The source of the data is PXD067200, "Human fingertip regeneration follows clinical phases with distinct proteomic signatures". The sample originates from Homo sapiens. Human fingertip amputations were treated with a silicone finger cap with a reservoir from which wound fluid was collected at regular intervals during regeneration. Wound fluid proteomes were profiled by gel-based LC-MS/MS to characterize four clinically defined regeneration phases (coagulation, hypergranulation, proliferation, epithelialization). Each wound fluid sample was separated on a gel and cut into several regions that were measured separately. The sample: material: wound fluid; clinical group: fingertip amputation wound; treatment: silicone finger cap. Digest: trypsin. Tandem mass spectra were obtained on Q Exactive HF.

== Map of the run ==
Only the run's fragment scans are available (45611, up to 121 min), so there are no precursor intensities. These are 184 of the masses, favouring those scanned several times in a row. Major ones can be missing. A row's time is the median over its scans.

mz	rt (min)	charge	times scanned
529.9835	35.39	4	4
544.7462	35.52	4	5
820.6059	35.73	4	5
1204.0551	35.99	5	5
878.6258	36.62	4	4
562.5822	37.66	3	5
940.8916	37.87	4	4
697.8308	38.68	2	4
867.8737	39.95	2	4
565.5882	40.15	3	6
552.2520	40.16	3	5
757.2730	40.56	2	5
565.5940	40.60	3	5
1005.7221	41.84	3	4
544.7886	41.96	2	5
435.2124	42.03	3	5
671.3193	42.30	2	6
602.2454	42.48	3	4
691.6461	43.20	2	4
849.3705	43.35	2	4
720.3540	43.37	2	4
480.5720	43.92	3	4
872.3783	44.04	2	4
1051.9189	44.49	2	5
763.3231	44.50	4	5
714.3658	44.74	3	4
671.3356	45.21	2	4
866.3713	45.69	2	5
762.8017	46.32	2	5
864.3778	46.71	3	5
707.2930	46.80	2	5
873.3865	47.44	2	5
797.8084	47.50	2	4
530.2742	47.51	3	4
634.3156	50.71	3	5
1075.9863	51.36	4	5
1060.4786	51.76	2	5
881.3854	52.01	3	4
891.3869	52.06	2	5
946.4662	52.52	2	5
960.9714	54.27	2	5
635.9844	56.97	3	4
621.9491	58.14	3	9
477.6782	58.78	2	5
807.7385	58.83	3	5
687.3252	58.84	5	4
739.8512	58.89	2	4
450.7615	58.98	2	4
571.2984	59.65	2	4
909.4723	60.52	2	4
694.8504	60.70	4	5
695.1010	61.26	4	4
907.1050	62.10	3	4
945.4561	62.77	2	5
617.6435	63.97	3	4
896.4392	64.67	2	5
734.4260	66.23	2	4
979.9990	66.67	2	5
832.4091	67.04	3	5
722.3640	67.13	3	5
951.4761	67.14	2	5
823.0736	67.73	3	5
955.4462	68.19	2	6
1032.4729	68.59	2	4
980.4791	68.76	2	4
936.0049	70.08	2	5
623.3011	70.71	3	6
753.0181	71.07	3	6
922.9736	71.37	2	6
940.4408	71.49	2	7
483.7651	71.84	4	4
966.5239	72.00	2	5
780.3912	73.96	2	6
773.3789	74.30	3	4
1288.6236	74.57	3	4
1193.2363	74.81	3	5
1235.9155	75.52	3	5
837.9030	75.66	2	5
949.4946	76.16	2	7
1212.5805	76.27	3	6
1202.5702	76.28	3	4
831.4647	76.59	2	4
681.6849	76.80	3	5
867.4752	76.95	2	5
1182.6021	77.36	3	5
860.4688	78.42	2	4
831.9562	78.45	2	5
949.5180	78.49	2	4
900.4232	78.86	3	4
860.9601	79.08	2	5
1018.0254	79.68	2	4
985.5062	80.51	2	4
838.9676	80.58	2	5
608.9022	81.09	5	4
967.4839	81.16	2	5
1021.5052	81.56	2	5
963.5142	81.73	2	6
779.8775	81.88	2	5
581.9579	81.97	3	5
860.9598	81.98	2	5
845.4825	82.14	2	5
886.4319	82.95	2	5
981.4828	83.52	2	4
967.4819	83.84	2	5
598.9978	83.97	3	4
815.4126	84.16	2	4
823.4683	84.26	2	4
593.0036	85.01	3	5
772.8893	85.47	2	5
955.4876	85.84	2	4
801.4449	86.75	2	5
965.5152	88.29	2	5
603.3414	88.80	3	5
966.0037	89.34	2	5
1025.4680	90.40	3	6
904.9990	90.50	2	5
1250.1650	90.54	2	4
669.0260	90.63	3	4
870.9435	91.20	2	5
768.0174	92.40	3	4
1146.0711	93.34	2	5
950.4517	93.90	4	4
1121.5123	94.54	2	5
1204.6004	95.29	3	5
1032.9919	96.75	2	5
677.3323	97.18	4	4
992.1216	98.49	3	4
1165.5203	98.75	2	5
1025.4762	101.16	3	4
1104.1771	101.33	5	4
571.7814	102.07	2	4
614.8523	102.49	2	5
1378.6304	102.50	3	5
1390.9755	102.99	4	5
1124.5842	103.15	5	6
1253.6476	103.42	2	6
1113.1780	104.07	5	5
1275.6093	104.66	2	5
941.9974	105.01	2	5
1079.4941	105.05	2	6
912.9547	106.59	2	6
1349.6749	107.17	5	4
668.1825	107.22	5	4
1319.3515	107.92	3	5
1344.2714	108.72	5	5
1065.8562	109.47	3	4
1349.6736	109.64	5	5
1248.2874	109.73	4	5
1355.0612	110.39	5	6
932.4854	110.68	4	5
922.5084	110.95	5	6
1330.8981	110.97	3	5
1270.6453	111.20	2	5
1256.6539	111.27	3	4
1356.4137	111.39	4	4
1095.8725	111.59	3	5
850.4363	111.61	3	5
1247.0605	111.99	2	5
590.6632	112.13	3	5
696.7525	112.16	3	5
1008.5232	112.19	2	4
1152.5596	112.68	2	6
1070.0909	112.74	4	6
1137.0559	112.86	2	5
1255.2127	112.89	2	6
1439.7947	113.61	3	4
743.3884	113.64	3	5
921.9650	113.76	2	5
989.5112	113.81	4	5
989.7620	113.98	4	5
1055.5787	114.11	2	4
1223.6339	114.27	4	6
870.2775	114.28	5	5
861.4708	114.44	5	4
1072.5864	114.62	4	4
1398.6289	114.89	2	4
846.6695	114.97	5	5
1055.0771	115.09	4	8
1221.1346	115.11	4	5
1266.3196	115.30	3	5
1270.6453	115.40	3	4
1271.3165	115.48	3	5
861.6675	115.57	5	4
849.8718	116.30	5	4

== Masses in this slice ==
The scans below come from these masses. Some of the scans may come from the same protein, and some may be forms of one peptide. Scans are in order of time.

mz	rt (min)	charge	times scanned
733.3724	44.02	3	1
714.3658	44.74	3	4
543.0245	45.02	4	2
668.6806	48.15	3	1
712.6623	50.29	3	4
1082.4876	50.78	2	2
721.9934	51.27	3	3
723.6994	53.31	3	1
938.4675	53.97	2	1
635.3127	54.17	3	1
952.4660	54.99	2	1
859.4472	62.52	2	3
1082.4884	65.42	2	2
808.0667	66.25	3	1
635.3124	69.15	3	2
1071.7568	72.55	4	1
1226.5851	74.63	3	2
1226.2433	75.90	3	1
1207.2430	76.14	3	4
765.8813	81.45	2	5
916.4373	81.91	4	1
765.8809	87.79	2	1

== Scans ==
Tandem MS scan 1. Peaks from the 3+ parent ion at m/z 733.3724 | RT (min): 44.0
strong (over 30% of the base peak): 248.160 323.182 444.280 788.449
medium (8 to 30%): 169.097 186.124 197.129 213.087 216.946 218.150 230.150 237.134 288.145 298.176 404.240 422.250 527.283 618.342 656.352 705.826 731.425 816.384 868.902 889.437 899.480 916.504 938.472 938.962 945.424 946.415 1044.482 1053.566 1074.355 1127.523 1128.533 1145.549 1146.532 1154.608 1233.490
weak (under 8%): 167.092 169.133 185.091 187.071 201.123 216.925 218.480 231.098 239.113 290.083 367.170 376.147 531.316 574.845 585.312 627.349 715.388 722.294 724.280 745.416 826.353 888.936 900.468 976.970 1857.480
Match: H[Carbamidomethyl]KVYAC[Carbamidomethyl]EVTHQGLSSPVTK
Probability: 35%
Runners-up: HK[Carbamidomethyl]VYAC[Carbamidomethyl]EVTHQGLSSPVTK 30%; [Carbamidomethyl]-HKVYAC[Carbamidomethyl]EVTHQGLSSPVTK 10%; another sequence or form 25%
Same sequence; the site is what is uncertain.
Matched peaks (top candidate): y2 +TK = 248.16, y4 +PV = 444.28, y5 +S = 531.32, y6 +S = 618.34, y7 +L = 731.43, y8 +G = 788.45, y9 +Q = 916.50, y10 +H = 1053.57, y10^2 = 527.28, y11 +T = 1154.61, y12^2 +V = 627.35, y16^2 = 888.94, y17^2 +V = 938.47, b2 +H[Carbamidomethyl]K = 323.18, b3 +V = 422.25, b4 +Y = 585.31, b5 +A = 656.35, b6 +C[Carbamidomethyl] = 816.38, b7 +E = 945.42, b8 +V = 1044.48, b9 +T = 1145.55, b11^2 +HQ = 705.83, y2-18 = 230.15, y9-17 = 899.48, b3-18 = 404.24, b9-18 = 1127.52, b9-17 = 1128.53, b15-18^2 = 868.90, a1 = 167.09, int. PV-28 = 169.13, int. SP = 185.09, int. PV = 197.13, int. VT = 201.12, int. TH = 239.11, int. PVT = 298.18, int. THQ = 367.17, y16^2 M+1 = 889.44

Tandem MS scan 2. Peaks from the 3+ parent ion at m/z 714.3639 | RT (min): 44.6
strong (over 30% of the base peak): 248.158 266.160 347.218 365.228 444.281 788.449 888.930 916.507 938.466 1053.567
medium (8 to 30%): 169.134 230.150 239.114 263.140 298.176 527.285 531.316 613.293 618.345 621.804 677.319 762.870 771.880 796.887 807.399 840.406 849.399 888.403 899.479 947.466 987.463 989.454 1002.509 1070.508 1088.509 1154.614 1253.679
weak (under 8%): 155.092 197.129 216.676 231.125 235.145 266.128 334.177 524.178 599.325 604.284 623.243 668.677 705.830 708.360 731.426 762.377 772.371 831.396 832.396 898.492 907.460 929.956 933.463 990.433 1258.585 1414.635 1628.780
Match: HKVYAC[Carbamidomethyl]EVTHQGLSSPVTK
Probability: 99%
Matched peaks: y2 +TK = 248.16, y4 +PV = 444.28, y5 +S = 531.32, y6 +S = 618.35, y7 +L = 731.43, y8 +G = 788.45, y9 +Q = 916.51, y10 +H = 1053.57, y10^2 = 527.29, y11 +T = 1154.61, y12 +V = 1253.68, y14^2 +C[Carbamidomethyl]E = 771.88, y15^2 +A = 807.40, y16^2 +Y = 888.93, y17^2 +V = 938.47, y18^2 +K = 1002.51, y18^3 = 668.68, b2 +HK = 266.16, b3 +V = 365.23, b5 +YA = 599.33, b7 +C[Carbamidomethyl]E = 888.40, b8 +V = 987.46, b9 +T = 1088.51, b10^2 +H = 613.29, b11^2 +Q = 677.32, b12^2 +G = 705.83, b13^2 +L = 762.38, b15^2 +SS = 849.40, b17^2 +PV = 947.47, y2-18 = 230.15, y9-18 = 898.49, y9-17 = 899.48, y14-18^2 = 762.87, y17-17^2 = 929.96, b3-18 = 347.22, b9-18 = 1070.51, b10-18^2 = 604.28, b14-18^2 = 796.89, b15-18^2 = 840.41, prec-18^3 = 708.36, int. PV-28 = 169.13, int. PV = 197.13, int. VY-28 = 235.15, int. TH = 239.11, int. VY = 263.14, int. PVT = 298.18, int. VYA = 334.18, int. YAC[Carbamidomethyl]E = 524.18

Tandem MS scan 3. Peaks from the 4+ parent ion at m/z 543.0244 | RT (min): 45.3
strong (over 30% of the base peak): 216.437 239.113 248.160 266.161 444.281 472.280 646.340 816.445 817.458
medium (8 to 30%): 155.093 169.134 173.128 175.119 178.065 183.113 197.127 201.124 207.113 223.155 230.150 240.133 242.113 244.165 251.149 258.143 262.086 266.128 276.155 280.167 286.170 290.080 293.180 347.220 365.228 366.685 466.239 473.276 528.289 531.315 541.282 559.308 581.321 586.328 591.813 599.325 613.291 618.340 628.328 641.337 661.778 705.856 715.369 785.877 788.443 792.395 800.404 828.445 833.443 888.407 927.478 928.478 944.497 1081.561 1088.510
Match: HKVYAC[Carbamidomethyl]EVTHQGLSS[Formyl]PVTK
Probability: 45%
Runners-up: HKVYAC[Carbamidomethyl]EVTHQGLS[Formyl]SPVTK 35%; HKVYAC[Carbamidomethyl]EVTHQGLSSPVT[Formyl]K 5%
Same sequence; the site is what is uncertain.
Matched peaks (top candidate): y2 +TK = 248.16, y4 +PV = 444.28, y5 +S[Formyl] = 559.31, y6 +S = 646.34, y8 +GL = 816.45, y9 +Q = 944.50, y10 +H = 1081.56, y10^2 = 541.28, y11^2 +T = 591.81, y12^2 +V = 641.34, y13^2 +E = 705.86, y14^2 +C[Carbamidomethyl] = 785.88, b2 +HK = 266.16, b3 +V = 365.23, b4 +Y = 528.29, b5 +A = 599.33, b7 +C[Carbamidomethyl]E = 888.41, b9 +VT = 1088.51, b10^2 +H = 613.29, y2-18 = 230.15, y6-18 = 628.33, y9-17 = 927.48, b3-18 = 347.22, b5-18 = 581.32, int. PV-28 = 169.13, int. VT-28 = 173.13, int. VT-18 = 183.11, int. PV = 197.13, int. VT = 201.12, int. TH = 239.11, int. GLS-18 = 240.13, int. GLS = 258.14, int. C[Carbamidomethyl]E-28 = 262.09, int. C[Carbamidomethyl]E = 290.08, int. VTHQ = 466.24, y9-17 M+1 = 928.48

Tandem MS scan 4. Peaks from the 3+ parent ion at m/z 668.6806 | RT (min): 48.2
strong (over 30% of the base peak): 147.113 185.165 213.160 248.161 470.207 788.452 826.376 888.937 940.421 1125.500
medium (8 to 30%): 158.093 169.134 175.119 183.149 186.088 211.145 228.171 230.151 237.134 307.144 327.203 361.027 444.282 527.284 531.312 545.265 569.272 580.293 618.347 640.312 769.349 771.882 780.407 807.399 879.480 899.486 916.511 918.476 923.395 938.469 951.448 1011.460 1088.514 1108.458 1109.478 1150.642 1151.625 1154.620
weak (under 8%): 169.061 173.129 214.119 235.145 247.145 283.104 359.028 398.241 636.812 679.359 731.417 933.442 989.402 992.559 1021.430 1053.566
Relative to scan 2, this peptide measures about 137.05 Da lighter. The peaks in common include that scan's y9, y10, y10^2, y11, y14^2, y15^2, y16^2 and y17^2. Shifted by that mass: scan 2's b3 to 228.17 (b2 here), b9 to 951.45 (b8 here).
Match: KVYAC[Carbamidomethyl]EVTHQGLSSPVTK
Probability: 99%
Matched peaks: y1 +K = 147.11, y2 +T = 248.16, y4 +PV = 444.28, y5 +S = 531.31, y6 +S = 618.35, y7 +L = 731.42, y8 +G = 788.45, y9 +Q = 916.51, y10 +H = 1053.57, y10^2 = 527.28, y11 +T = 1154.62, y14^2 +C[Carbamidomethyl]EV = 771.88, y15^2 +A = 807.40, y16^2 +Y = 888.94, y17^2 +V = 938.47, b2 +KV = 228.17, b8 = 951.45, b9 +H = 1088.51, y2-18 = 230.15, y9-17 = 899.49, b2-17 = 211.15, b8-18 = 933.44

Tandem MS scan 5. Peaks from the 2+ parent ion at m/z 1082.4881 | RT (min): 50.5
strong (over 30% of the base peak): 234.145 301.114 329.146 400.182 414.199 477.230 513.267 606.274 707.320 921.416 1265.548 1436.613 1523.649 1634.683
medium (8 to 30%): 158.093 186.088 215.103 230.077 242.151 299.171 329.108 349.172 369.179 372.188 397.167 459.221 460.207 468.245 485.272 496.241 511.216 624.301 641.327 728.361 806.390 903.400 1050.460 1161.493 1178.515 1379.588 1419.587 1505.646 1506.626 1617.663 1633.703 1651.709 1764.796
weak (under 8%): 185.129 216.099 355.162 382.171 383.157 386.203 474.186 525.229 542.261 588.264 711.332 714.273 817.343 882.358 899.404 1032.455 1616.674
Match: VDNALQSGNSQES[Formyl]VTEQDSK
Probability: 90%
Matched peaks: y2 +SK = 234.15, y3 +D = 349.17, y4 +Q = 477.23, y5 +E = 606.27, y6 +T = 707.32, y7 +V = 806.39, y8 +S[Formyl] = 921.42, y9 +E = 1050.46, y10 +Q = 1178.52, y11 +S = 1265.55, y12 +N = 1379.59, y13 +G = 1436.61, y14 +S = 1523.65, y15 +Q = 1651.71, y16 +L = 1764.80, b2 +VD = 215.10, b3 +N = 329.15, b4 +A = 400.18, b5 +L = 513.27, b6 +Q = 641.33, b7 +S = 728.36, y4-18 = 459.22, y4-17 = 460.21, y5-18 = 588.26, y8-18 = 903.40, y9-18 = 1032.46, y10-17 = 1161.49, y13-17 = 1419.59, y14-18 = 1505.65, y14-17 = 1506.63, y15-18 = 1633.70, y15-17 = 1634.68, y15-18^2 = 817.34, b4-18 = 382.17, b4-17 = 383.16, b5-17 = 496.24, b6-17 = 624.30, b7-17 = 711.33, a4 = 372.19, a5 = 485.27, int. NA-28 = 158.09, int. AL = 185.13, int. NA = 186.09, int. QS = 216.10, int. DN = 230.08, int. LQ = 242.15, int. NAL = 299.17, int. DNA = 301.11, int. LQSG = 386.20, int. DNAL = 414.20, int. TEQD = 474.19

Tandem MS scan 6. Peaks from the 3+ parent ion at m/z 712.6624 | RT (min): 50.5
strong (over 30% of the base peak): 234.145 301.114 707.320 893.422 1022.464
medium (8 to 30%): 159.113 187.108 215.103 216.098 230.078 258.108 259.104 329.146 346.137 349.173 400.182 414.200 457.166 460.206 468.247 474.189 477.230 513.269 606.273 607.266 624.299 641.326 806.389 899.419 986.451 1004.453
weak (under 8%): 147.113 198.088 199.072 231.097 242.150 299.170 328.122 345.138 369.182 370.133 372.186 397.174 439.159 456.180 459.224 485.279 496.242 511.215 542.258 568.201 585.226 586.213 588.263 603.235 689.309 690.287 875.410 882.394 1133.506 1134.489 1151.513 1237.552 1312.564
Compared with scan 5, this peptide measures about 28.00 Da lighter. Shared peaks include scan 5's b5, b6, y2, y3, y4, y5, y6 and y7. Moved by the same mass: that scan's y8 to 893.42, y9 to 1022.46, y11 to 1237.55.
Match: VDNALQSGNSQESVTEQDSK
Probability: 99%
Matched peaks: y1 +K = 147.11, y2 +S = 234.15, y3 +D = 349.17, y4 +Q = 477.23, y5 +E = 606.27, y6 +T = 707.32, y7 +V = 806.39, y8 +S = 893.42, y9 +E = 1022.46, y11 +SQ = 1237.55, b2 +VD = 215.10, b3 +N = 329.15, b4 +A = 400.18, b5 +L = 513.27, b6 +Q = 641.33, b9 +SGN = 899.42, b10 +S = 986.45, y4-18 = 459.22, y4-17 = 460.21, y5-18 = 588.26, y6-18 = 689.31, y8-18 = 875.41, y9-18 = 1004.45, y10-17 = 1133.51, b5-17 = 496.24, b6-17 = 624.30, b9-17 = 882.39, a2 = 187.11, a4 = 372.19, int. QS-18 = 198.09, int. QS = 216.10, int. DN = 230.08, int. TE = 231.10, int. LQ = 242.15, int. QE = 258.11, int. SGN = 259.10, int. NAL = 299.17, int. DNA = 301.11, int. SQE = 345.14, int. SGNS = 346.14, int. DNAL = 414.20

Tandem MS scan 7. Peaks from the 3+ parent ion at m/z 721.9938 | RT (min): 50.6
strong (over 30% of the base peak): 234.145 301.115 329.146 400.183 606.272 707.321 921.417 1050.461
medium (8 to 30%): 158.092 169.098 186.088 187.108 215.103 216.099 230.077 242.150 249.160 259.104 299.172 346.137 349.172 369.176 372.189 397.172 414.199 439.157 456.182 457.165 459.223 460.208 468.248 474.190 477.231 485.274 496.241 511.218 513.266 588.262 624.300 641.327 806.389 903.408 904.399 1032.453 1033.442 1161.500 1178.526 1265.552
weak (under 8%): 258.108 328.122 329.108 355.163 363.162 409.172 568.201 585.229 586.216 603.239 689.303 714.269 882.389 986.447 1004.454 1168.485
Same neutral mass as scan 5, at another charge and at about the same time. The peaks in common include that scan's y4, y5, y6, y7, y8, y9, y10 and y11.
Match: VDNALQSGNSQES[Formyl]VTEQDSK
Probability: 90%
Matched peaks: y2 +SK = 234.15, y3 +D = 349.17, y4 +Q = 477.23, y5 +E = 606.27, y6 +T = 707.32, y7 +V = 806.39, y8 +S[Formyl] = 921.42, y9 +E = 1050.46, y10 +Q = 1178.53, y11 +S = 1265.55, b2 +VD = 215.10, b3 +N = 329.15, b4 +A = 400.18, b5 +L = 513.27, b6 +Q = 641.33, b10 = 986.45, y4-18 = 459.22, y4-17 = 460.21, y5-18 = 588.26, y8-18 = 903.41, y8-17 = 904.40, y9-18 = 1032.45, y9-17 = 1033.44, y10-17 = 1161.50, b5-17 = 496.24, b6-17 = 624.30, b9-17 = 882.39, a2 = 187.11, a4 = 372.19, a5 = 485.27, int. NA-28 = 158.09, int. NA = 186.09, int. QS = 216.10, int. DN = 230.08, int. LQ = 242.15, int. QE = 258.11, int. SGN = 259.10, int. NAL = 299.17, int. DNA = 301.12, int. SGNS = 346.14, int. DNAL = 414.20

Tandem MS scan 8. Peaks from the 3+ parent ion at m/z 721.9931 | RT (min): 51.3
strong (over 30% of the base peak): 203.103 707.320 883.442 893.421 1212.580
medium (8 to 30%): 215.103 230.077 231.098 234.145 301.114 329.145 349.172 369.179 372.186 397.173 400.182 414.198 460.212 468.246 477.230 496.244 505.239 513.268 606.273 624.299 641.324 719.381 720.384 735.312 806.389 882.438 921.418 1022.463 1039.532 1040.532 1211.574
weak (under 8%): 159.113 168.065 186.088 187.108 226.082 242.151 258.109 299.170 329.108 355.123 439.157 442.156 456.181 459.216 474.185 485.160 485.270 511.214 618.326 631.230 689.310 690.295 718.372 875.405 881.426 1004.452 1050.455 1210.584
The same precursor as scan 7. A modification may sit on another residue here, which would move the fragments between the two sites. The peaks in common include that scan's b5, b6, y2, y3, y4, y5, y6 and y7.
Match: VDNALQS[Formyl]GNSQESVTEQDSK
Probability: 55%
Runners-up: VDNALQSGNS[Formyl]QESVTEQDSK 35%; another sequence or form 10%
Same sequence; the site is what is uncertain.
Matched peaks (top candidate): y2 +SK = 234.15, y3 +D = 349.17, y4 +Q = 477.23, y5 +E = 606.27, y6 +T = 707.32, y7 +V = 806.39, y8 +S = 893.42, y9 +E = 1022.46, b2 +VD = 215.10, b3 +N = 329.15, b4 +A = 400.18, b5 +L = 513.27, b6 +Q = 641.32, y4-18 = 459.22, y6-18 = 689.31, y6-17 = 690.30, y8-18 = 875.41, y9-18 = 1004.45, b5-17 = 496.24, b6-17 = 624.30, a2 = 187.11, a4 = 372.19, a5 = 485.27, int. NA = 186.09, int. TE-28 = 203.10, int. DN = 230.08, int. TE = 231.10, int. LQ = 242.15, int. QE = 258.11, int. NAL = 299.17, int. DNA = 301.11, int. DNAL = 414.20, int. TEQD = 474.19

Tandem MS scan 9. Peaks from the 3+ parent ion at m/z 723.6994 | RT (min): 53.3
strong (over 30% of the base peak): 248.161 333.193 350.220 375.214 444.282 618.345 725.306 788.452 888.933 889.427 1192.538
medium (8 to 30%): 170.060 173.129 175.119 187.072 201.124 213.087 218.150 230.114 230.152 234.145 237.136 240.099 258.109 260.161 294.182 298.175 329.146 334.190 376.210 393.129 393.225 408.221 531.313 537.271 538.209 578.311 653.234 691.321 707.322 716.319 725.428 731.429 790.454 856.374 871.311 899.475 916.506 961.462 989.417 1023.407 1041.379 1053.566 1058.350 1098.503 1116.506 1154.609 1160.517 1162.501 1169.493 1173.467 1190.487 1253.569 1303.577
Relative to scan 2, the neutral mass is about 28.01 Da heavier. Recurring here: that scan's y5, y6, y7, y8, y9, y10, y11 and y16^2. Moved by the same mass, divided by the ion's charge: scan 2's b3 to 393.23, b9 to 1116.51, b11^2 to 691.32, b17^2 to 961.46.
Match: HK[Formyl]VYAC[Carbamidomethyl]EVTHQGLSSPVTK
Probability: 65%
Runners-up: [Formyl]-HKVYAC[Carbamidomethyl]EVTHQGLSSPVTK 20%; another sequence or form 15%
Same sequence; the site is what is uncertain.
Matched peaks (top candidate): y2 +TK = 248.16, y4 +PV = 444.28, y5 +S = 531.31, y6 +S = 618.35, y7 +L = 731.43, y8 +G = 788.45, y9 +Q = 916.51, y10 +H = 1053.57, y11 +T = 1154.61, y16^2 = 888.93, b3 +HK[Formyl]V = 393.23, b9 = 1116.51, b10 +H = 1253.57, b11^2 +Q = 691.32, b17^2 = 961.46, y2-18 = 230.15, y9-17 = 899.48, b3-18 = 375.21, b9-18 = 1098.50, int. PVT = 298.18, y16^2 M+1 = 889.43

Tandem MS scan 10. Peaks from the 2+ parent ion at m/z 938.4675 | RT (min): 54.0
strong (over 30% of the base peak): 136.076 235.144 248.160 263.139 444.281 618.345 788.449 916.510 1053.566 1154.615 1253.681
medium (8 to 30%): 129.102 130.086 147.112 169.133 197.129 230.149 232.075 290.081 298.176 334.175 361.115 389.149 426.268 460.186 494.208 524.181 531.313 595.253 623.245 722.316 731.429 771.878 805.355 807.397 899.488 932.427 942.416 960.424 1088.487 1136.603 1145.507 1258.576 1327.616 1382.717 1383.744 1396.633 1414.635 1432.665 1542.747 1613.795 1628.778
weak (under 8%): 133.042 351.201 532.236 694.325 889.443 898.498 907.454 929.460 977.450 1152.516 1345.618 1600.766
Against scan 4, this peptide measures about 128.10 Da lighter. Recurring here: that scan's y6, y7, y8, y9, y10, y11, y14^2 and y15^2. Shifted by that mass: scan 4's b9 to 960.42 (b8 here).
Match: VYAC[Carbamidomethyl]EVTHQGLSSPVTK
Probability: 99%
Matched peaks: y1 +K = 147.11, y2 +T = 248.16, y4 +PV = 444.28, y5 +S = 531.31, y6 +S = 618.35, y7 +L = 731.43, y8 +G = 788.45, y9 +Q = 916.51, y10 +H = 1053.57, y11 +T = 1154.62, y12 +V = 1253.68, y13 +E = 1382.72, y14 +C[Carbamidomethyl] = 1542.75, y14^2 = 771.88, y15 +A = 1613.80, y15^2 = 807.40, b2 +VY = 263.14, b3 +A = 334.18, b4 +C[Carbamidomethyl] = 494.21, b5 +E = 623.25, b6 +V = 722.32, b8 +TH = 960.42, b9 +Q = 1088.49, b10 +G = 1145.51, b11 +L = 1258.58, b12 +S = 1345.62, b15 +SPV = 1628.78, y1-18 = 129.10, y1-17 = 130.09, y2-18 = 230.15, y4-18 = 426.27, y9-18 = 898.50, y9-17 = 899.49, y11-18 = 1136.60, b7-18 = 805.36, b8-18 = 942.42, b12-18 = 1327.62, b13-18 = 1414.64, a2 = 235.14, a5 = 595.25, a6 = 694.33, a8 = 932.43, a15 = 1600.77, prec-18^2 = 929.46, int. PV-28 = 169.13, int. PV = 197.13, int. AC[Carbamidomethyl] = 232.08, int. C[Carbamidomethyl]E = 290.08, int. PVT = 298.18, int. AC[Carbamidomethyl]E = 361.12, int. C[Carbamidomethyl]EV = 389.15, int. AC[Carbamidomethyl]EV = 460.19, int. YAC[Carbamidomethyl]E = 524.18, imm C(cam) = 133.04, imm Y = 136.08

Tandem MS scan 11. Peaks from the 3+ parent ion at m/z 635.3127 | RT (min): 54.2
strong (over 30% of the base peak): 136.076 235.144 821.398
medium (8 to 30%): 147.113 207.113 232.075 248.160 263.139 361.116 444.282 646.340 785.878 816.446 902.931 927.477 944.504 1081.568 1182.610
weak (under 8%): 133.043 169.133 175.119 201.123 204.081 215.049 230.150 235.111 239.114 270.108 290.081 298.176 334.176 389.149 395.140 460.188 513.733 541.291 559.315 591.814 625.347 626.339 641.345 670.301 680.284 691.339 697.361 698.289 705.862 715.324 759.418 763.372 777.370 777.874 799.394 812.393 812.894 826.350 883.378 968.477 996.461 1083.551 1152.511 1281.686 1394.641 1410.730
Compared with scan 10, the neutral mass is about 28.00 Da heavier. The peaks in common include that scan's b2, b3, y1, y2 and y4. Shifted by that mass: scan 10's y5 to 559.32, y6 to 646.34, y7 to 759.42, y8 to 816.45, y9 to 944.50.
Match: VYAC[Carbamidomethyl]EVTHQGLSS[Formyl]PVTK
Probability: 80%
Runners-up: VYAC[Carbamidomethyl]EVTHQGLS[Formyl]SPVTK 10%
Same sequence; the site is what is uncertain.
Matched peaks (top candidate): y1 +K = 147.11, y2 +T = 248.16, y4 +PV = 444.28, y5 +S[Formyl] = 559.32, y6 +S = 646.34, y7 +L = 759.42, y8 +G = 816.45, y9 +Q = 944.50, y10 +H = 1081.57, y10^2 = 541.29, y11 +T = 1182.61, y11^2 = 591.81, y12 +V = 1281.69, y12^2 = 641.35, y13 +E = 1410.73, y13^2 = 705.86, y14^2 +C[Carbamidomethyl] = 785.88, y15^2 +A = 821.40, y16^2 +Y = 902.93, b2 +VY = 263.14, b3 +A = 334.18, y2-18 = 230.15, y9-17 = 927.48, y14-17^2 = 777.37, y15-18^2 = 812.39, y15-17^2 = 812.89, a2 = 235.14, int. VT = 201.12, int. AC[Carbamidomethyl]-28 = 204.08, int. AC[Carbamidomethyl] = 232.08, int. TH = 239.11, int. C[Carbamidomethyl]E = 290.08, int. PVT = 298.18, int. AC[Carbamidomethyl]E = 361.12, int. C[Carbamidomethyl]EV = 389.15, int. YAC[Carbamidomethyl] = 395.14, int. AC[Carbamidomethyl]EV = 460.19, imm C(cam) = 133.04, imm Y = 136.08, y14-17^2 M+1 = 777.87

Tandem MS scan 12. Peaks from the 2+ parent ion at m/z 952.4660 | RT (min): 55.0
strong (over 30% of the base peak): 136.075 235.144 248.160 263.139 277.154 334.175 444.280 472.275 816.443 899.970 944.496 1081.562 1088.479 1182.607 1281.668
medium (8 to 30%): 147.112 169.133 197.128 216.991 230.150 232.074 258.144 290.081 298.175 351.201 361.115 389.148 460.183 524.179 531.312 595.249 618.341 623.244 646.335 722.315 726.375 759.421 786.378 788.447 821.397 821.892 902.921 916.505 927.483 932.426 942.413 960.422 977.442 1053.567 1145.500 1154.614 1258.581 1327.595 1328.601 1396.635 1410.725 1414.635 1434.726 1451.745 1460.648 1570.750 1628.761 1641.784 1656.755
Compared with scan 10, the neutral mass is about 28.00 Da heavier. Shared peaks include scan 10's b8, b9, b10, b11, y1, y2, y4 and y5. Shifted by that mass: that scan's b15 to 1656.76, y6 to 646.34, y7 to 759.42, y8 to 816.44, y9 to 944.50.
Match: VYAC[Carbamidomethyl]EVTHQGLS[Formyl]SPVTK
Probability: 75%
Runners-up: VYAC[Carbamidomethyl]EVTHQGLSS[Formyl]PVTK 10%
Same sequence; the site is what is uncertain.
Matched peaks (top candidate): y1 +K = 147.11, y2 +T = 248.16, y4 +PV = 444.28, y5 +S = 531.31, y6 +S[Formyl] = 646.34, y7 +L = 759.42, y8 +G = 816.44, y9 +Q = 944.50, y10 +H = 1081.56, y11 +T = 1182.61, y12 +V = 1281.67, y13 +E = 1410.73, y14 +C[Carbamidomethyl] = 1570.75, y15 +A = 1641.78, y15^2 = 821.40, y16^2 +Y = 902.92, b2 +VY = 263.14, b3 +A = 334.18, b5 +C[Carbamidomethyl]E = 623.24, b6 +V = 722.32, b8 +TH = 960.42, b9 +Q = 1088.48, b10 +G = 1145.50, b11 +L = 1258.58, b13 +S[Formyl]S = 1460.65, b15 +PV = 1656.76, y2-18 = 230.15, y9-17 = 927.48, b8-18 = 942.41, a2 = 235.14, a5 = 595.25, a8 = 932.43, a15 = 1628.76, int. PV-28 = 169.13, int. PV = 197.13, int. AC[Carbamidomethyl] = 232.07, int. C[Carbamidomethyl]E = 290.08, int. PVT = 298.18, int. AC[Carbamidomethyl]E = 361.12, int. C[Carbamidomethyl]EV = 389.15, int. AC[Carbamidomethyl]EV = 460.18, int. YAC[Carbamidomethyl]E = 524.18, imm Y = 136.08, y15^2 M+1 = 821.89

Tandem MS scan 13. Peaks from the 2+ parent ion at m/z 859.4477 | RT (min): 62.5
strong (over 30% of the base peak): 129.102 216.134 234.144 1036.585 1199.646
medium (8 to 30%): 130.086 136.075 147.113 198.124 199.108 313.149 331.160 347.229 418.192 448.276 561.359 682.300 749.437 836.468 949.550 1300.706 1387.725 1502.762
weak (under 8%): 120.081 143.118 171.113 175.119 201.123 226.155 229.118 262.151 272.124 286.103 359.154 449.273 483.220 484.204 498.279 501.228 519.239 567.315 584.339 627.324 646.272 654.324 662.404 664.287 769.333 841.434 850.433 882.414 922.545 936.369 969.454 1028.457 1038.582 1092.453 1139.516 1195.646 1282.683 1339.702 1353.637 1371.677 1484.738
Match: SKDSTYSLSSTLTLSK
Probability: 99%
Matched peaks: y1 +K = 147.11, y2 +S = 234.14, y3 +L = 347.23, y4 +T = 448.28, y5 +L = 561.36, y6 +T = 662.40, y7 +S = 749.44, y8 +S = 836.47, y9 +L = 949.55, y10 +S = 1036.59, y11 +Y = 1199.65, y12 +T = 1300.71, y13 +S = 1387.73, y14 +D = 1502.76, b2 +SK = 216.13, b3 +D = 331.16, b4 +S = 418.19, b5 +T = 519.24, b6 +Y = 682.30, b7 +S = 769.33, b8 +L = 882.41, b9 +S = 969.45, b13 = 1371.68, b14 +L = 1484.74, y1-18 = 129.10, y1-17 = 130.09, y12-18 = 1282.68, b2-18 = 198.12, b2-17 = 199.11, b3-18 = 313.15, b5-18 = 501.23, b6-18 = 664.29, b11-18 = 1139.52, b13-18 = 1353.64, prec-18^2 = 850.43, int. SL = 201.12, imm Y = 136.08

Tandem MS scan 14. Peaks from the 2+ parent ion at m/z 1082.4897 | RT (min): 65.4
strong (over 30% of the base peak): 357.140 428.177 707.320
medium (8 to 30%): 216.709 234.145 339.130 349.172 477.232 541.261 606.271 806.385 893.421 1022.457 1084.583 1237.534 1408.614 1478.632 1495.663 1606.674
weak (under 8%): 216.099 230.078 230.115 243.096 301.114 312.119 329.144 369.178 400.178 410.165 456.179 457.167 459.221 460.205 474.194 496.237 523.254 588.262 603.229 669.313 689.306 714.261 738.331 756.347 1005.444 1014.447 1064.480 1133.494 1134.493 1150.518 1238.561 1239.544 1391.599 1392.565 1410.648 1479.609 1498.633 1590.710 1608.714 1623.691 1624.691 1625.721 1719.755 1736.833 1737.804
The same precursor as scan 5, but 15 min later. A modification may sit on another residue here, which would move the fragments between the two sites. Shared peaks include scan 5's y2, y3, y4, y5, y6 and y7.
Match: [Formyl]-VDNALQSGNSQESVTEQDSK
Probability: 85%
Runners-up: another sequence or form 15%
Matched peaks: y2 +SK = 234.15, y3 +D = 349.17, y4 +Q = 477.23, y5 +E = 606.27, y6 +T = 707.32, y7 +V = 806.39, y8 +S = 893.42, y9 +E = 1022.46, y10 +Q = 1150.52, y11 +S = 1237.53, y13 +GN = 1408.61, y14 +S = 1495.66, y15 +Q = 1623.69, b2 +[Formyl]-VD = 243.10, b3 +N = 357.14, b4 +A = 428.18, b5 +L = 541.26, b6 +Q = 669.31, b7 +S = 756.35, b10 +GNS = 1014.45, y4-18 = 459.22, y4-17 = 460.21, y5-18 = 588.26, y6-18 = 689.31, y9-17 = 1005.44, y10-17 = 1133.49, y13-17 = 1391.60, y14-17 = 1478.63, y15-17 = 1606.67, y16-17 = 1719.76, b3-18 = 339.13, b4-18 = 410.17, b5-18 = 523.25, b7-18 = 738.33, a3 = 329.14, a4 = 400.18, int. QS = 216.10, int. DN = 230.08, int. DNA = 301.11, y10-17 M+1 = 1134.49, y15 M+1 = 1624.69

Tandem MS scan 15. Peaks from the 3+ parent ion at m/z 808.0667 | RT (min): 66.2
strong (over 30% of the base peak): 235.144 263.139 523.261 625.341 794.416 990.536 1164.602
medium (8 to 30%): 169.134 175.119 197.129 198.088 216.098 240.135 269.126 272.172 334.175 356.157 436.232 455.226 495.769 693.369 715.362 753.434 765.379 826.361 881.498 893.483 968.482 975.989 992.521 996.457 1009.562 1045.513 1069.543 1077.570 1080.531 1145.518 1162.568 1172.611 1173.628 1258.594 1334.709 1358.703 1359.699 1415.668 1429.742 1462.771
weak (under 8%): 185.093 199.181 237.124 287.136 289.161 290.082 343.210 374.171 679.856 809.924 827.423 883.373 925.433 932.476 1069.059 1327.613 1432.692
Relative to scan 10, the neutral mass is about 546.26 Da heavier. The peaks in common include scan 10's b2, b3, b10 and b11. Moved by the same mass: that scan's y1 to 693.37 (y5 here), y2 to 794.42 (y6 here), y4 to 990.54 (y8 here), y5 to 1077.57 (y9 here), y6 to 1164.60 (y10 here).
Match: VYAC[Carbamidomethyl]EVTHQGLSSPVTK[Acetyl]SFNR
Probability: 90%
Matched peaks: y1 +R = 175.12, y2 +N = 289.16, y3 +F = 436.23, y4 +S = 523.26, y5 +K[Acetyl] = 693.37, y6 +T = 794.42, y7 +V = 893.48, y8 +P = 990.54, y8^2 = 495.77, y9 +S = 1077.57, y10 +S = 1164.60, y12 +GL = 1334.71, y13 +Q = 1462.77, y19^2 = 1080.53, b2 +VY = 263.14, b3 +A = 334.18, b10 = 1145.52, b11 +L = 1258.59, b12-18 = 1327.61, a2 = 235.14, int. PV-28 = 169.13, int. SP = 185.09, int. PV = 197.13, int. C[Carbamidomethyl]E = 290.08

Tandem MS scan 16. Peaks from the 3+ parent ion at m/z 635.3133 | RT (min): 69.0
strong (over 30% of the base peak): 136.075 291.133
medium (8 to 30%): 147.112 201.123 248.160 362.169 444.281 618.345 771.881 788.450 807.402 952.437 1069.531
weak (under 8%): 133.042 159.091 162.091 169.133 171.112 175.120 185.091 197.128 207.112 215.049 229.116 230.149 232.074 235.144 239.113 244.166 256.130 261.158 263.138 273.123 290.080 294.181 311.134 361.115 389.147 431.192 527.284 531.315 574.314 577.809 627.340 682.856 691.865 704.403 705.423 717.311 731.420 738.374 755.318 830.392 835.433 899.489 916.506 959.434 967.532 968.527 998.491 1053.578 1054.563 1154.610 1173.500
Relative to scan 10, this peptide measures about 28.00 Da heavier. Recurring here: scan 10's y5, y6, y7, y8, y9, y11, y14^2 and y15^2. Moved by the same mass: scan 10's b2 to 291.13, b3 to 362.17, b10 to 1173.50.
Match: [Formyl]-VYAC[Carbamidomethyl]EVTHQGLSSPVTK
Probability: 75%
Runners-up: another sequence or form 25%
Matched peaks: y1 +K = 147.11, y2 +T = 248.16, y4 +PV = 444.28, y5 +S = 531.32, y6 +S = 618.35, y7 +L = 731.42, y8 +G = 788.45, y9 +Q = 916.51, y10^2 +H = 527.28, y11 +T = 1154.61, y11^2 = 577.81, y12^2 +V = 627.34, y13^2 +E = 691.87, y14^2 +C[Carbamidomethyl] = 771.88, y15^2 +A = 807.40, b2 +[Formyl]-VY = 291.13, b3 +A = 362.17, b10 = 1173.50, y2-18 = 230.15, y9-17 = 899.49, y13-18^2 = 682.86, b2-18 = 273.12, a2 = 263.14, int. PV-28 = 169.13, int. GL = 171.11, int. SP = 185.09, int. PV = 197.13, int. VT = 201.12, int. EV = 229.12, int. AC[Carbamidomethyl] = 232.07, int. TH = 239.11, int. C[Carbamidomethyl]E = 290.08, int. AC[Carbamidomethyl]E = 361.12, int. C[Carbamidomethyl]EV = 389.15, imm C(cam) = 133.04, imm Y = 136.08

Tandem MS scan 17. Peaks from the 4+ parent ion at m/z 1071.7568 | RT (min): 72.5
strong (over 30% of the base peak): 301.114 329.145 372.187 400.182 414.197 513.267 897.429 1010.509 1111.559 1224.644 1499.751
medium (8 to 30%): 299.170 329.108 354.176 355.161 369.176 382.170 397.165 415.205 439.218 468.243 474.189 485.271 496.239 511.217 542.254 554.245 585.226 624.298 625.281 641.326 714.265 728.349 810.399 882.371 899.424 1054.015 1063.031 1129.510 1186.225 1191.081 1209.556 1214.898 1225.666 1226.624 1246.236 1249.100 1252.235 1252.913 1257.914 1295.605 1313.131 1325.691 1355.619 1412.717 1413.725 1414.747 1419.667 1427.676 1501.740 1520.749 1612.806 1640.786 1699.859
Match: VDNALQSGNSQESVTEQDSKDSTYSLSSTLTLSK[Carboxymethyl]ADYEK
Probability: 30%
Runners-up: another sequence or form 70%
Matched peaks: y3 +YEK = 439.22, y4 +D = 554.25, y5 +A = 625.28, y12 = 1413.73, y22^2 = 1249.10, y23^2 +Q = 1313.13, y32^3 = 1186.23, y34^3 +QS = 1257.91, y35^3 +L = 1295.61, b3 +VDN = 329.15, b4 +A = 400.18, b5 +L = 513.27, b6 +Q = 641.33, b7 +S = 728.35, b9 +GN = 899.42, y25-17^2 = 1419.67, y29-18^2 = 1640.79, b4-18 = 382.17, b5-17 = 496.24, b6-17 = 624.30, a4 = 372.19, a5 = 485.27, int. NAL = 299.17, int. DNA = 301.11, int. DNAL = 414.20

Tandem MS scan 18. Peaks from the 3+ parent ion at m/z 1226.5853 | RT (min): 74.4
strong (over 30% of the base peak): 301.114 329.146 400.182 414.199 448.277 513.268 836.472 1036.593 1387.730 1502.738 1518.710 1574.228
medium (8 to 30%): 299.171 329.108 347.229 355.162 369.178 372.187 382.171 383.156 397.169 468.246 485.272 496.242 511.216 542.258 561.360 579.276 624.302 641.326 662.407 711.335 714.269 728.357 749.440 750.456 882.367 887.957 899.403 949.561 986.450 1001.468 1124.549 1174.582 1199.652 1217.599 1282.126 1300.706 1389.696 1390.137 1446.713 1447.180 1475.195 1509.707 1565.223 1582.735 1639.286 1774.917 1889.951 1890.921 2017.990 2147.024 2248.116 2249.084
Match: VDNALQSGNSQESVTEQDSK[Carboxymethyl]DSTYSLSSTLTLSK
Probability: 35%
Runners-up: another sequence or form 65%
Matched peaks: y3 +LSK = 347.23, y4 +T = 448.28, y5 +L = 561.36, y6 +T = 662.41, y7 +S = 749.44, y8 +S = 836.47, y9 +L = 949.56, y10 +S = 1036.59, y11 +Y = 1199.65, y12 +T = 1300.71, y13 +S = 1387.73, y17 = 1890.92, y20 +TEQ = 2249.08, y21^2 +V = 1174.58, y26^2 = 1447.18, b3 +VDN = 329.15, b4 +A = 400.18, b5 +L = 513.27, b6 +Q = 641.33, b7 +S = 728.36, b10 +GNS = 986.45, y18-17^2 = 1001.47, y29-18^2 = 1574.23, b4-18 = 382.17, b4-17 = 383.16, b5-17 = 496.24, b6-17 = 624.30, b7-17 = 711.34, a4 = 372.19, a5 = 485.27, int. NAL = 299.17, int. DNA = 301.11, int. DNAL = 414.20

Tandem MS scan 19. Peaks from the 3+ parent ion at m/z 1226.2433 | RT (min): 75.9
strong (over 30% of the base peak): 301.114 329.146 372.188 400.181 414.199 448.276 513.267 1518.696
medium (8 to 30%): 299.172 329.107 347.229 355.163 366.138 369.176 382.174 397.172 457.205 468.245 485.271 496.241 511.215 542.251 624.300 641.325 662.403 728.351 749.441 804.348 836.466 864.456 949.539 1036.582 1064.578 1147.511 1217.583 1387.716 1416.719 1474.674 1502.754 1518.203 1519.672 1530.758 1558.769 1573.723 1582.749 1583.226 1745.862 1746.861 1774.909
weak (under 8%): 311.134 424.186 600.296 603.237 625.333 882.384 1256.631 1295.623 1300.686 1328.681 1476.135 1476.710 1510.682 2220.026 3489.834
Relative to scan 6, the neutral mass is about 1540.74 Da heavier. The peaks in common include scan 6's b3, b4, b5 and b6. Shifted by that mass: that scan's y2 to 1774.91 (y16 here).
Match: VDNALQSGNSQESVTEQDSK[Carbamidomethyl]DSTYSLSSTLTLSK
Probability: 65%
Runners-up: another sequence or form 35%
Matched peaks: y3 +LSK = 347.23, y4 +T = 448.28, y6 +TL = 662.40, y7 +S = 749.44, y8 +S = 836.47, y9 +L = 949.54, y10 +S = 1036.58, y12 +TY = 1300.69, y13 +S = 1387.72, y14 +D = 1502.75, y16 +SK[Carbamidomethyl] = 1774.91, y22^2 = 1217.58, y28^2 = 1518.70, y29^2 +Q = 1582.75, b3 +VDN = 329.15, b4 +A = 400.18, b5 +L = 513.27, b6 +Q = 641.33, b7 +S = 728.35, y29-18^2 = 1573.72, b3-18 = 311.13, b4-18 = 382.17, b5-17 = 496.24, b6-17 = 624.30, b9-17 = 882.38, a4 = 372.19, a5 = 485.27, int. NAL = 299.17, int. DNA = 301.11, int. DNAL = 414.20

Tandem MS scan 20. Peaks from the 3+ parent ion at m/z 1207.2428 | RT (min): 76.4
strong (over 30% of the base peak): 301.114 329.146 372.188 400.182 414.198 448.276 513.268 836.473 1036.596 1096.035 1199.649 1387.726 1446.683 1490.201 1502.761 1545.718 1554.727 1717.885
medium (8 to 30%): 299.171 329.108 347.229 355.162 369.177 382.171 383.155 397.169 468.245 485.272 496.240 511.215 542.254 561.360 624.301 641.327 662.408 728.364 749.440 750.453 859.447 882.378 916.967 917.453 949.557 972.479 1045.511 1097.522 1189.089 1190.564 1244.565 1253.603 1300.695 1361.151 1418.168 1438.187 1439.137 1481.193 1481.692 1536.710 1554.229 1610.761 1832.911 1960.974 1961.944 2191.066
Relative to scan 6, this peptide measures about 1483.74 Da heavier. Shared peaks include that scan's b3, b4, b5 and b6. Moved by the same mass: that scan's y2 to 1717.89 (y16 here), y3 to 1832.91 (y17 here), y4 to 1960.97 (y18 here), y6 to 2191.07 (y20 here).
Match: VDNALQSGNSQESVTEQDSKDSTYSLSSTLTLSK
Probability: 99%
Matched peaks: y3 +LSK = 347.23, y4 +T = 448.28, y5 +L = 561.36, y6 +T = 662.41, y7 +S = 749.44, y8 +S = 836.47, y9 +L = 949.56, y10 +S = 1036.60, y11 +Y = 1199.65, y12 +T = 1300.70, y13 +S = 1387.73, y14 +D = 1502.76, y16 +SK = 1717.89, y16^2 = 859.45, y17 +D = 1832.91, y17^2 = 916.97, y18 +Q = 1960.97, y19^2 +E = 1045.51, y20 +T = 2191.07, y20^2 = 1096.04, y22^2 +SV = 1189.09, y23^2 +E = 1253.60, y25^2 +SQ = 1361.15, y26^2 +N = 1418.17, y27^2 +G = 1446.68, y28^2 +S = 1490.20, y29^2 +Q = 1554.23, y30^2 +L = 1610.76, b3 +VDN = 329.15, b4 +A = 400.18, b5 +L = 513.27, b6 +Q = 641.33, b7 +S = 728.36, y18-17^2 = 972.48, y28-18^2 = 1481.19, y28-17^2 = 1481.69, y29-17^2 = 1545.72, b4-18 = 382.17, b4-17 = 383.16, b5-17 = 496.24, b6-17 = 624.30, a4 = 372.19, a5 = 485.27, int. NAL = 299.17, int. DNA = 301.11, int. DNAL = 414.20, y29^2 M+1 = 1554.73

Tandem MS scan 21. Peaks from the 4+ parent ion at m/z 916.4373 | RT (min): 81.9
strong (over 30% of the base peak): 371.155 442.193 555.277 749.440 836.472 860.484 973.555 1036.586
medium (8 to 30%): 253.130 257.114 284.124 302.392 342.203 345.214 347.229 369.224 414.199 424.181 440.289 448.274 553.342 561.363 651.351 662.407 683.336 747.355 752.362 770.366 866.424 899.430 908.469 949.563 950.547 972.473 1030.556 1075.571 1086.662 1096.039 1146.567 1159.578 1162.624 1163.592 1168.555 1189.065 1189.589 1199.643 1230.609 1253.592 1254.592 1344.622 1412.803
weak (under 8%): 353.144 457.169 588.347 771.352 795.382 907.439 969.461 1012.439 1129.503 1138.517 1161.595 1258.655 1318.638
Match: unknown

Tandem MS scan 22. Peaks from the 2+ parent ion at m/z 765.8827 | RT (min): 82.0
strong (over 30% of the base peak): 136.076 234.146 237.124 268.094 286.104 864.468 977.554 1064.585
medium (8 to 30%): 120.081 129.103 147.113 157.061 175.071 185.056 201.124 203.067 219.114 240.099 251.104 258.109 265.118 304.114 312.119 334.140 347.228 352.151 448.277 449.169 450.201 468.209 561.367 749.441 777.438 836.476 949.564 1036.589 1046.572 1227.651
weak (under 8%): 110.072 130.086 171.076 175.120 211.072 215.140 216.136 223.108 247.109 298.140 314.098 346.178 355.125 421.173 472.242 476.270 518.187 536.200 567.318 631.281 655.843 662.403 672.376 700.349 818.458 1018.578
Compared with scan 13, this peptide measures about 187.13 Da lighter. The peaks in common include scan 13's y1, y2, y3, y4, y5 and y6.
Match: DSTYSLSS[Formyl]TLTLSK
Probability: 60%
Runners-up: DSTYSLS[Formyl]STLTLSK 20%; DSTYSLSST[Formyl]LTLSK 10%
Same sequence; the site is what is uncertain.
Matched peaks (top candidate): y1 +K = 147.11, y2 +S = 234.15, y3 +L = 347.23, y4 +T = 448.28, y5 +L = 561.37, y6 +T = 662.40, y7 +S[Formyl] = 777.44, y8 +S = 864.47, y9 +L = 977.55, y10 +S = 1064.59, y11 +Y = 1227.65, b2 +DS = 203.07, b3 +T = 304.11, y1-18 = 129.10, y1-17 = 130.09, y2-18 = 216.14, y10-18 = 1046.57, y12-18^2 = 655.84, b2-18 = 185.06, b3-18 = 286.10, b4-18 = 449.17, b5-18 = 536.20, a2 = 175.07, int. SL = 201.12, int. TL = 215.14, int. YS-28 = 223.11, int. TY-28 = 237.12, int. TY-18 = 247.11, int. YS = 251.10, int. TY = 265.12, int. STY-18 = 334.14, int. STY = 352.15, imm Y = 136.08

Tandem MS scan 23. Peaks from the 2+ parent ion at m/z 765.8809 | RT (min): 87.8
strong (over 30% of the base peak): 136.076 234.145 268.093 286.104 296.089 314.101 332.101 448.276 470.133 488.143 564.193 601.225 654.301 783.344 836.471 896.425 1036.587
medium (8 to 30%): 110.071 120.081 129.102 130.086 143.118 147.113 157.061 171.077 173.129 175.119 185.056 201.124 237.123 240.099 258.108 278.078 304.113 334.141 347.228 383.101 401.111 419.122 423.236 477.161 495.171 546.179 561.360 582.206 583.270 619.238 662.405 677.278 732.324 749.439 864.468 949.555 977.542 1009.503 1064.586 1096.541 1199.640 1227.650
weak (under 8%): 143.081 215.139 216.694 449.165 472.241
Match: DST[Formyl]YSLSSTLTLSK
Probability: 25%
Runners-up: DSTYS[Formyl]LSSTLTLSK 15%; DS[Formyl]TYSLSSTLTLSK 5%; another sequence or form 55%
Same sequence; the site is what is uncertain.
Matched peaks (top candidate): y1 +K = 147.11, y2 +S = 234.15, y3 +L = 347.23, y4 +T = 448.28, y5 +L = 561.36, y6 +T = 662.41, y7 +S = 749.44, y8 +S = 836.47, y9 +L = 949.56, y10 +S = 1036.59, y11 +Y = 1199.64, b4 = 495.17, b5 +S = 582.21, y1-18 = 129.10, y1-17 = 130.09, b2-18 = 185.06, b3-18 = 314.10, b4-18 = 477.16, b5-18 = 564.19, b6-18 = 677.28, a3 = 304.11, imm Y = 136.08

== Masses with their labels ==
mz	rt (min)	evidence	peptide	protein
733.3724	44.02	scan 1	H[Carbamidomethyl]KVYAC[Carbamidomethyl]EVTHQGLSSPVTK (only a guess)	Immunoglobulin kappa light chain (P0DOX7) (or a close relative), if the peptide is right
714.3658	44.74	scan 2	HKVYAC[Carbamidomethyl]EVTHQGLSSPVTK	Immunoglobulin kappa light chain (P0DOX7) (or a close relative)
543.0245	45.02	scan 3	HKVYAC[Carbamidomethyl]EVTHQGLSS[Formyl]PVTK (site uncertain)	Immunoglobulin kappa light chain (P0DOX7) (or a close relative)
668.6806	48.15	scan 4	KVYAC[Carbamidomethyl]EVTHQGLSSPVTK	Immunoglobulin kappa light chain (P0DOX7) (or a close relative)
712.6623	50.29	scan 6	VDNALQSGNSQESVTEQDSK	Immunoglobulin kappa light chain (P0DOX7) (or a close relative)
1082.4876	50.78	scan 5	VDNALQSGNSQES[Formyl]VTEQDSK	Immunoglobulin kappa light chain (P0DOX7) (or a close relative)
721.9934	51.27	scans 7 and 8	VDNALQSGNSQES[Formyl]VTEQDSK	Immunoglobulin kappa light chain (P0DOX7) (or a close relative)
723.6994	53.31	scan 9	HK[Formyl]VYAC[Carbamidomethyl]EVTHQGLSSPVTK (uncertain)	Immunoglobulin kappa light chain (P0DOX7) (or a close relative), if the peptide is right
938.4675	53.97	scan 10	VYAC[Carbamidomethyl]EVTHQGLSSPVTK	Immunoglobulin kappa light chain (P0DOX7) (or a close relative)
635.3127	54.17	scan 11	VYAC[Carbamidomethyl]EVTHQGLSS[Formyl]PVTK (site uncertain)	Immunoglobulin kappa light chain (P0DOX7) (or a close relative)
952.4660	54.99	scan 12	VYAC[Carbamidomethyl]EVTHQGLS[Formyl]SPVTK (site uncertain)	Immunoglobulin kappa light chain (P0DOX7) (or a close relative)
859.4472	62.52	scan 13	SKDSTYSLSSTLTLSK	Immunoglobulin kappa light chain (P0DOX7) (or a close relative)
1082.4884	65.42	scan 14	[Formyl]-VDNALQSGNSQESVTEQDSK	Immunoglobulin kappa light chain (P0DOX7) (or a close relative)
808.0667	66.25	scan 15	VYAC[Carbamidomethyl]EVTHQGLSSPVTK[Acetyl]SFNR	Immunoglobulin kappa light chain (P0DOX7) (or a close relative)
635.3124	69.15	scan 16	[Formyl]-VYAC[Carbamidomethyl]EVTHQGLSSPVTK (uncertain)	Immunoglobulin kappa light chain (P0DOX7) (or a close relative), if the peptide is right
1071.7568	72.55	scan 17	VDNALQSGNSQESVTEQDSKDSTYSLSSTLTLSK[Carboxymethyl]ADYEK (only a guess)	Immunoglobulin kappa light chain (P0DOX7) (or a close relative), if the peptide is right
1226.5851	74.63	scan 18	VDNALQSGNSQESVTEQDSK[Carboxymethyl]DSTYSLSSTLTLSK (only a guess)	Immunoglobulin kappa light chain (P0DOX7) (or a close relative), if the peptide is right
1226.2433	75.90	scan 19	VDNALQSGNSQESVTEQDSK[Carbamidomethyl]DSTYSLSSTLTLSK (uncertain)	Immunoglobulin kappa light chain (P0DOX7) (or a close relative), if the peptide is right
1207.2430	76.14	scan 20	VDNALQSGNSQESVTEQDSKDSTYSLSSTLTLSK	Immunoglobulin kappa light chain (P0DOX7) (or a close relative)
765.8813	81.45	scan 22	DSTYSLSS[Formyl]TLTLSK (site uncertain)	Immunoglobulin kappa light chain (P0DOX7) (or a close relative)
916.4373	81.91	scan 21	no label	-
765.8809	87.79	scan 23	DST[Formyl]YSLSSTLTLSK (only a guess)	Immunoglobulin kappa light chain (P0DOX7) (or a close relative), if the peptide is right

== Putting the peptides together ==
- Scans 2, 3, 4, 5, 6, 7, 8, 10, 11, 12, 13, 14, 15, 20 and 22: 8 peptides of Immunoglobulin kappa light chain (P0DOX7). These scans cover residues 150-183 and 189-211 of its 214 residues. Each could also come from a close relative. Scans 1, 9, 16, 17, 18, 19 and 23 may belong here too.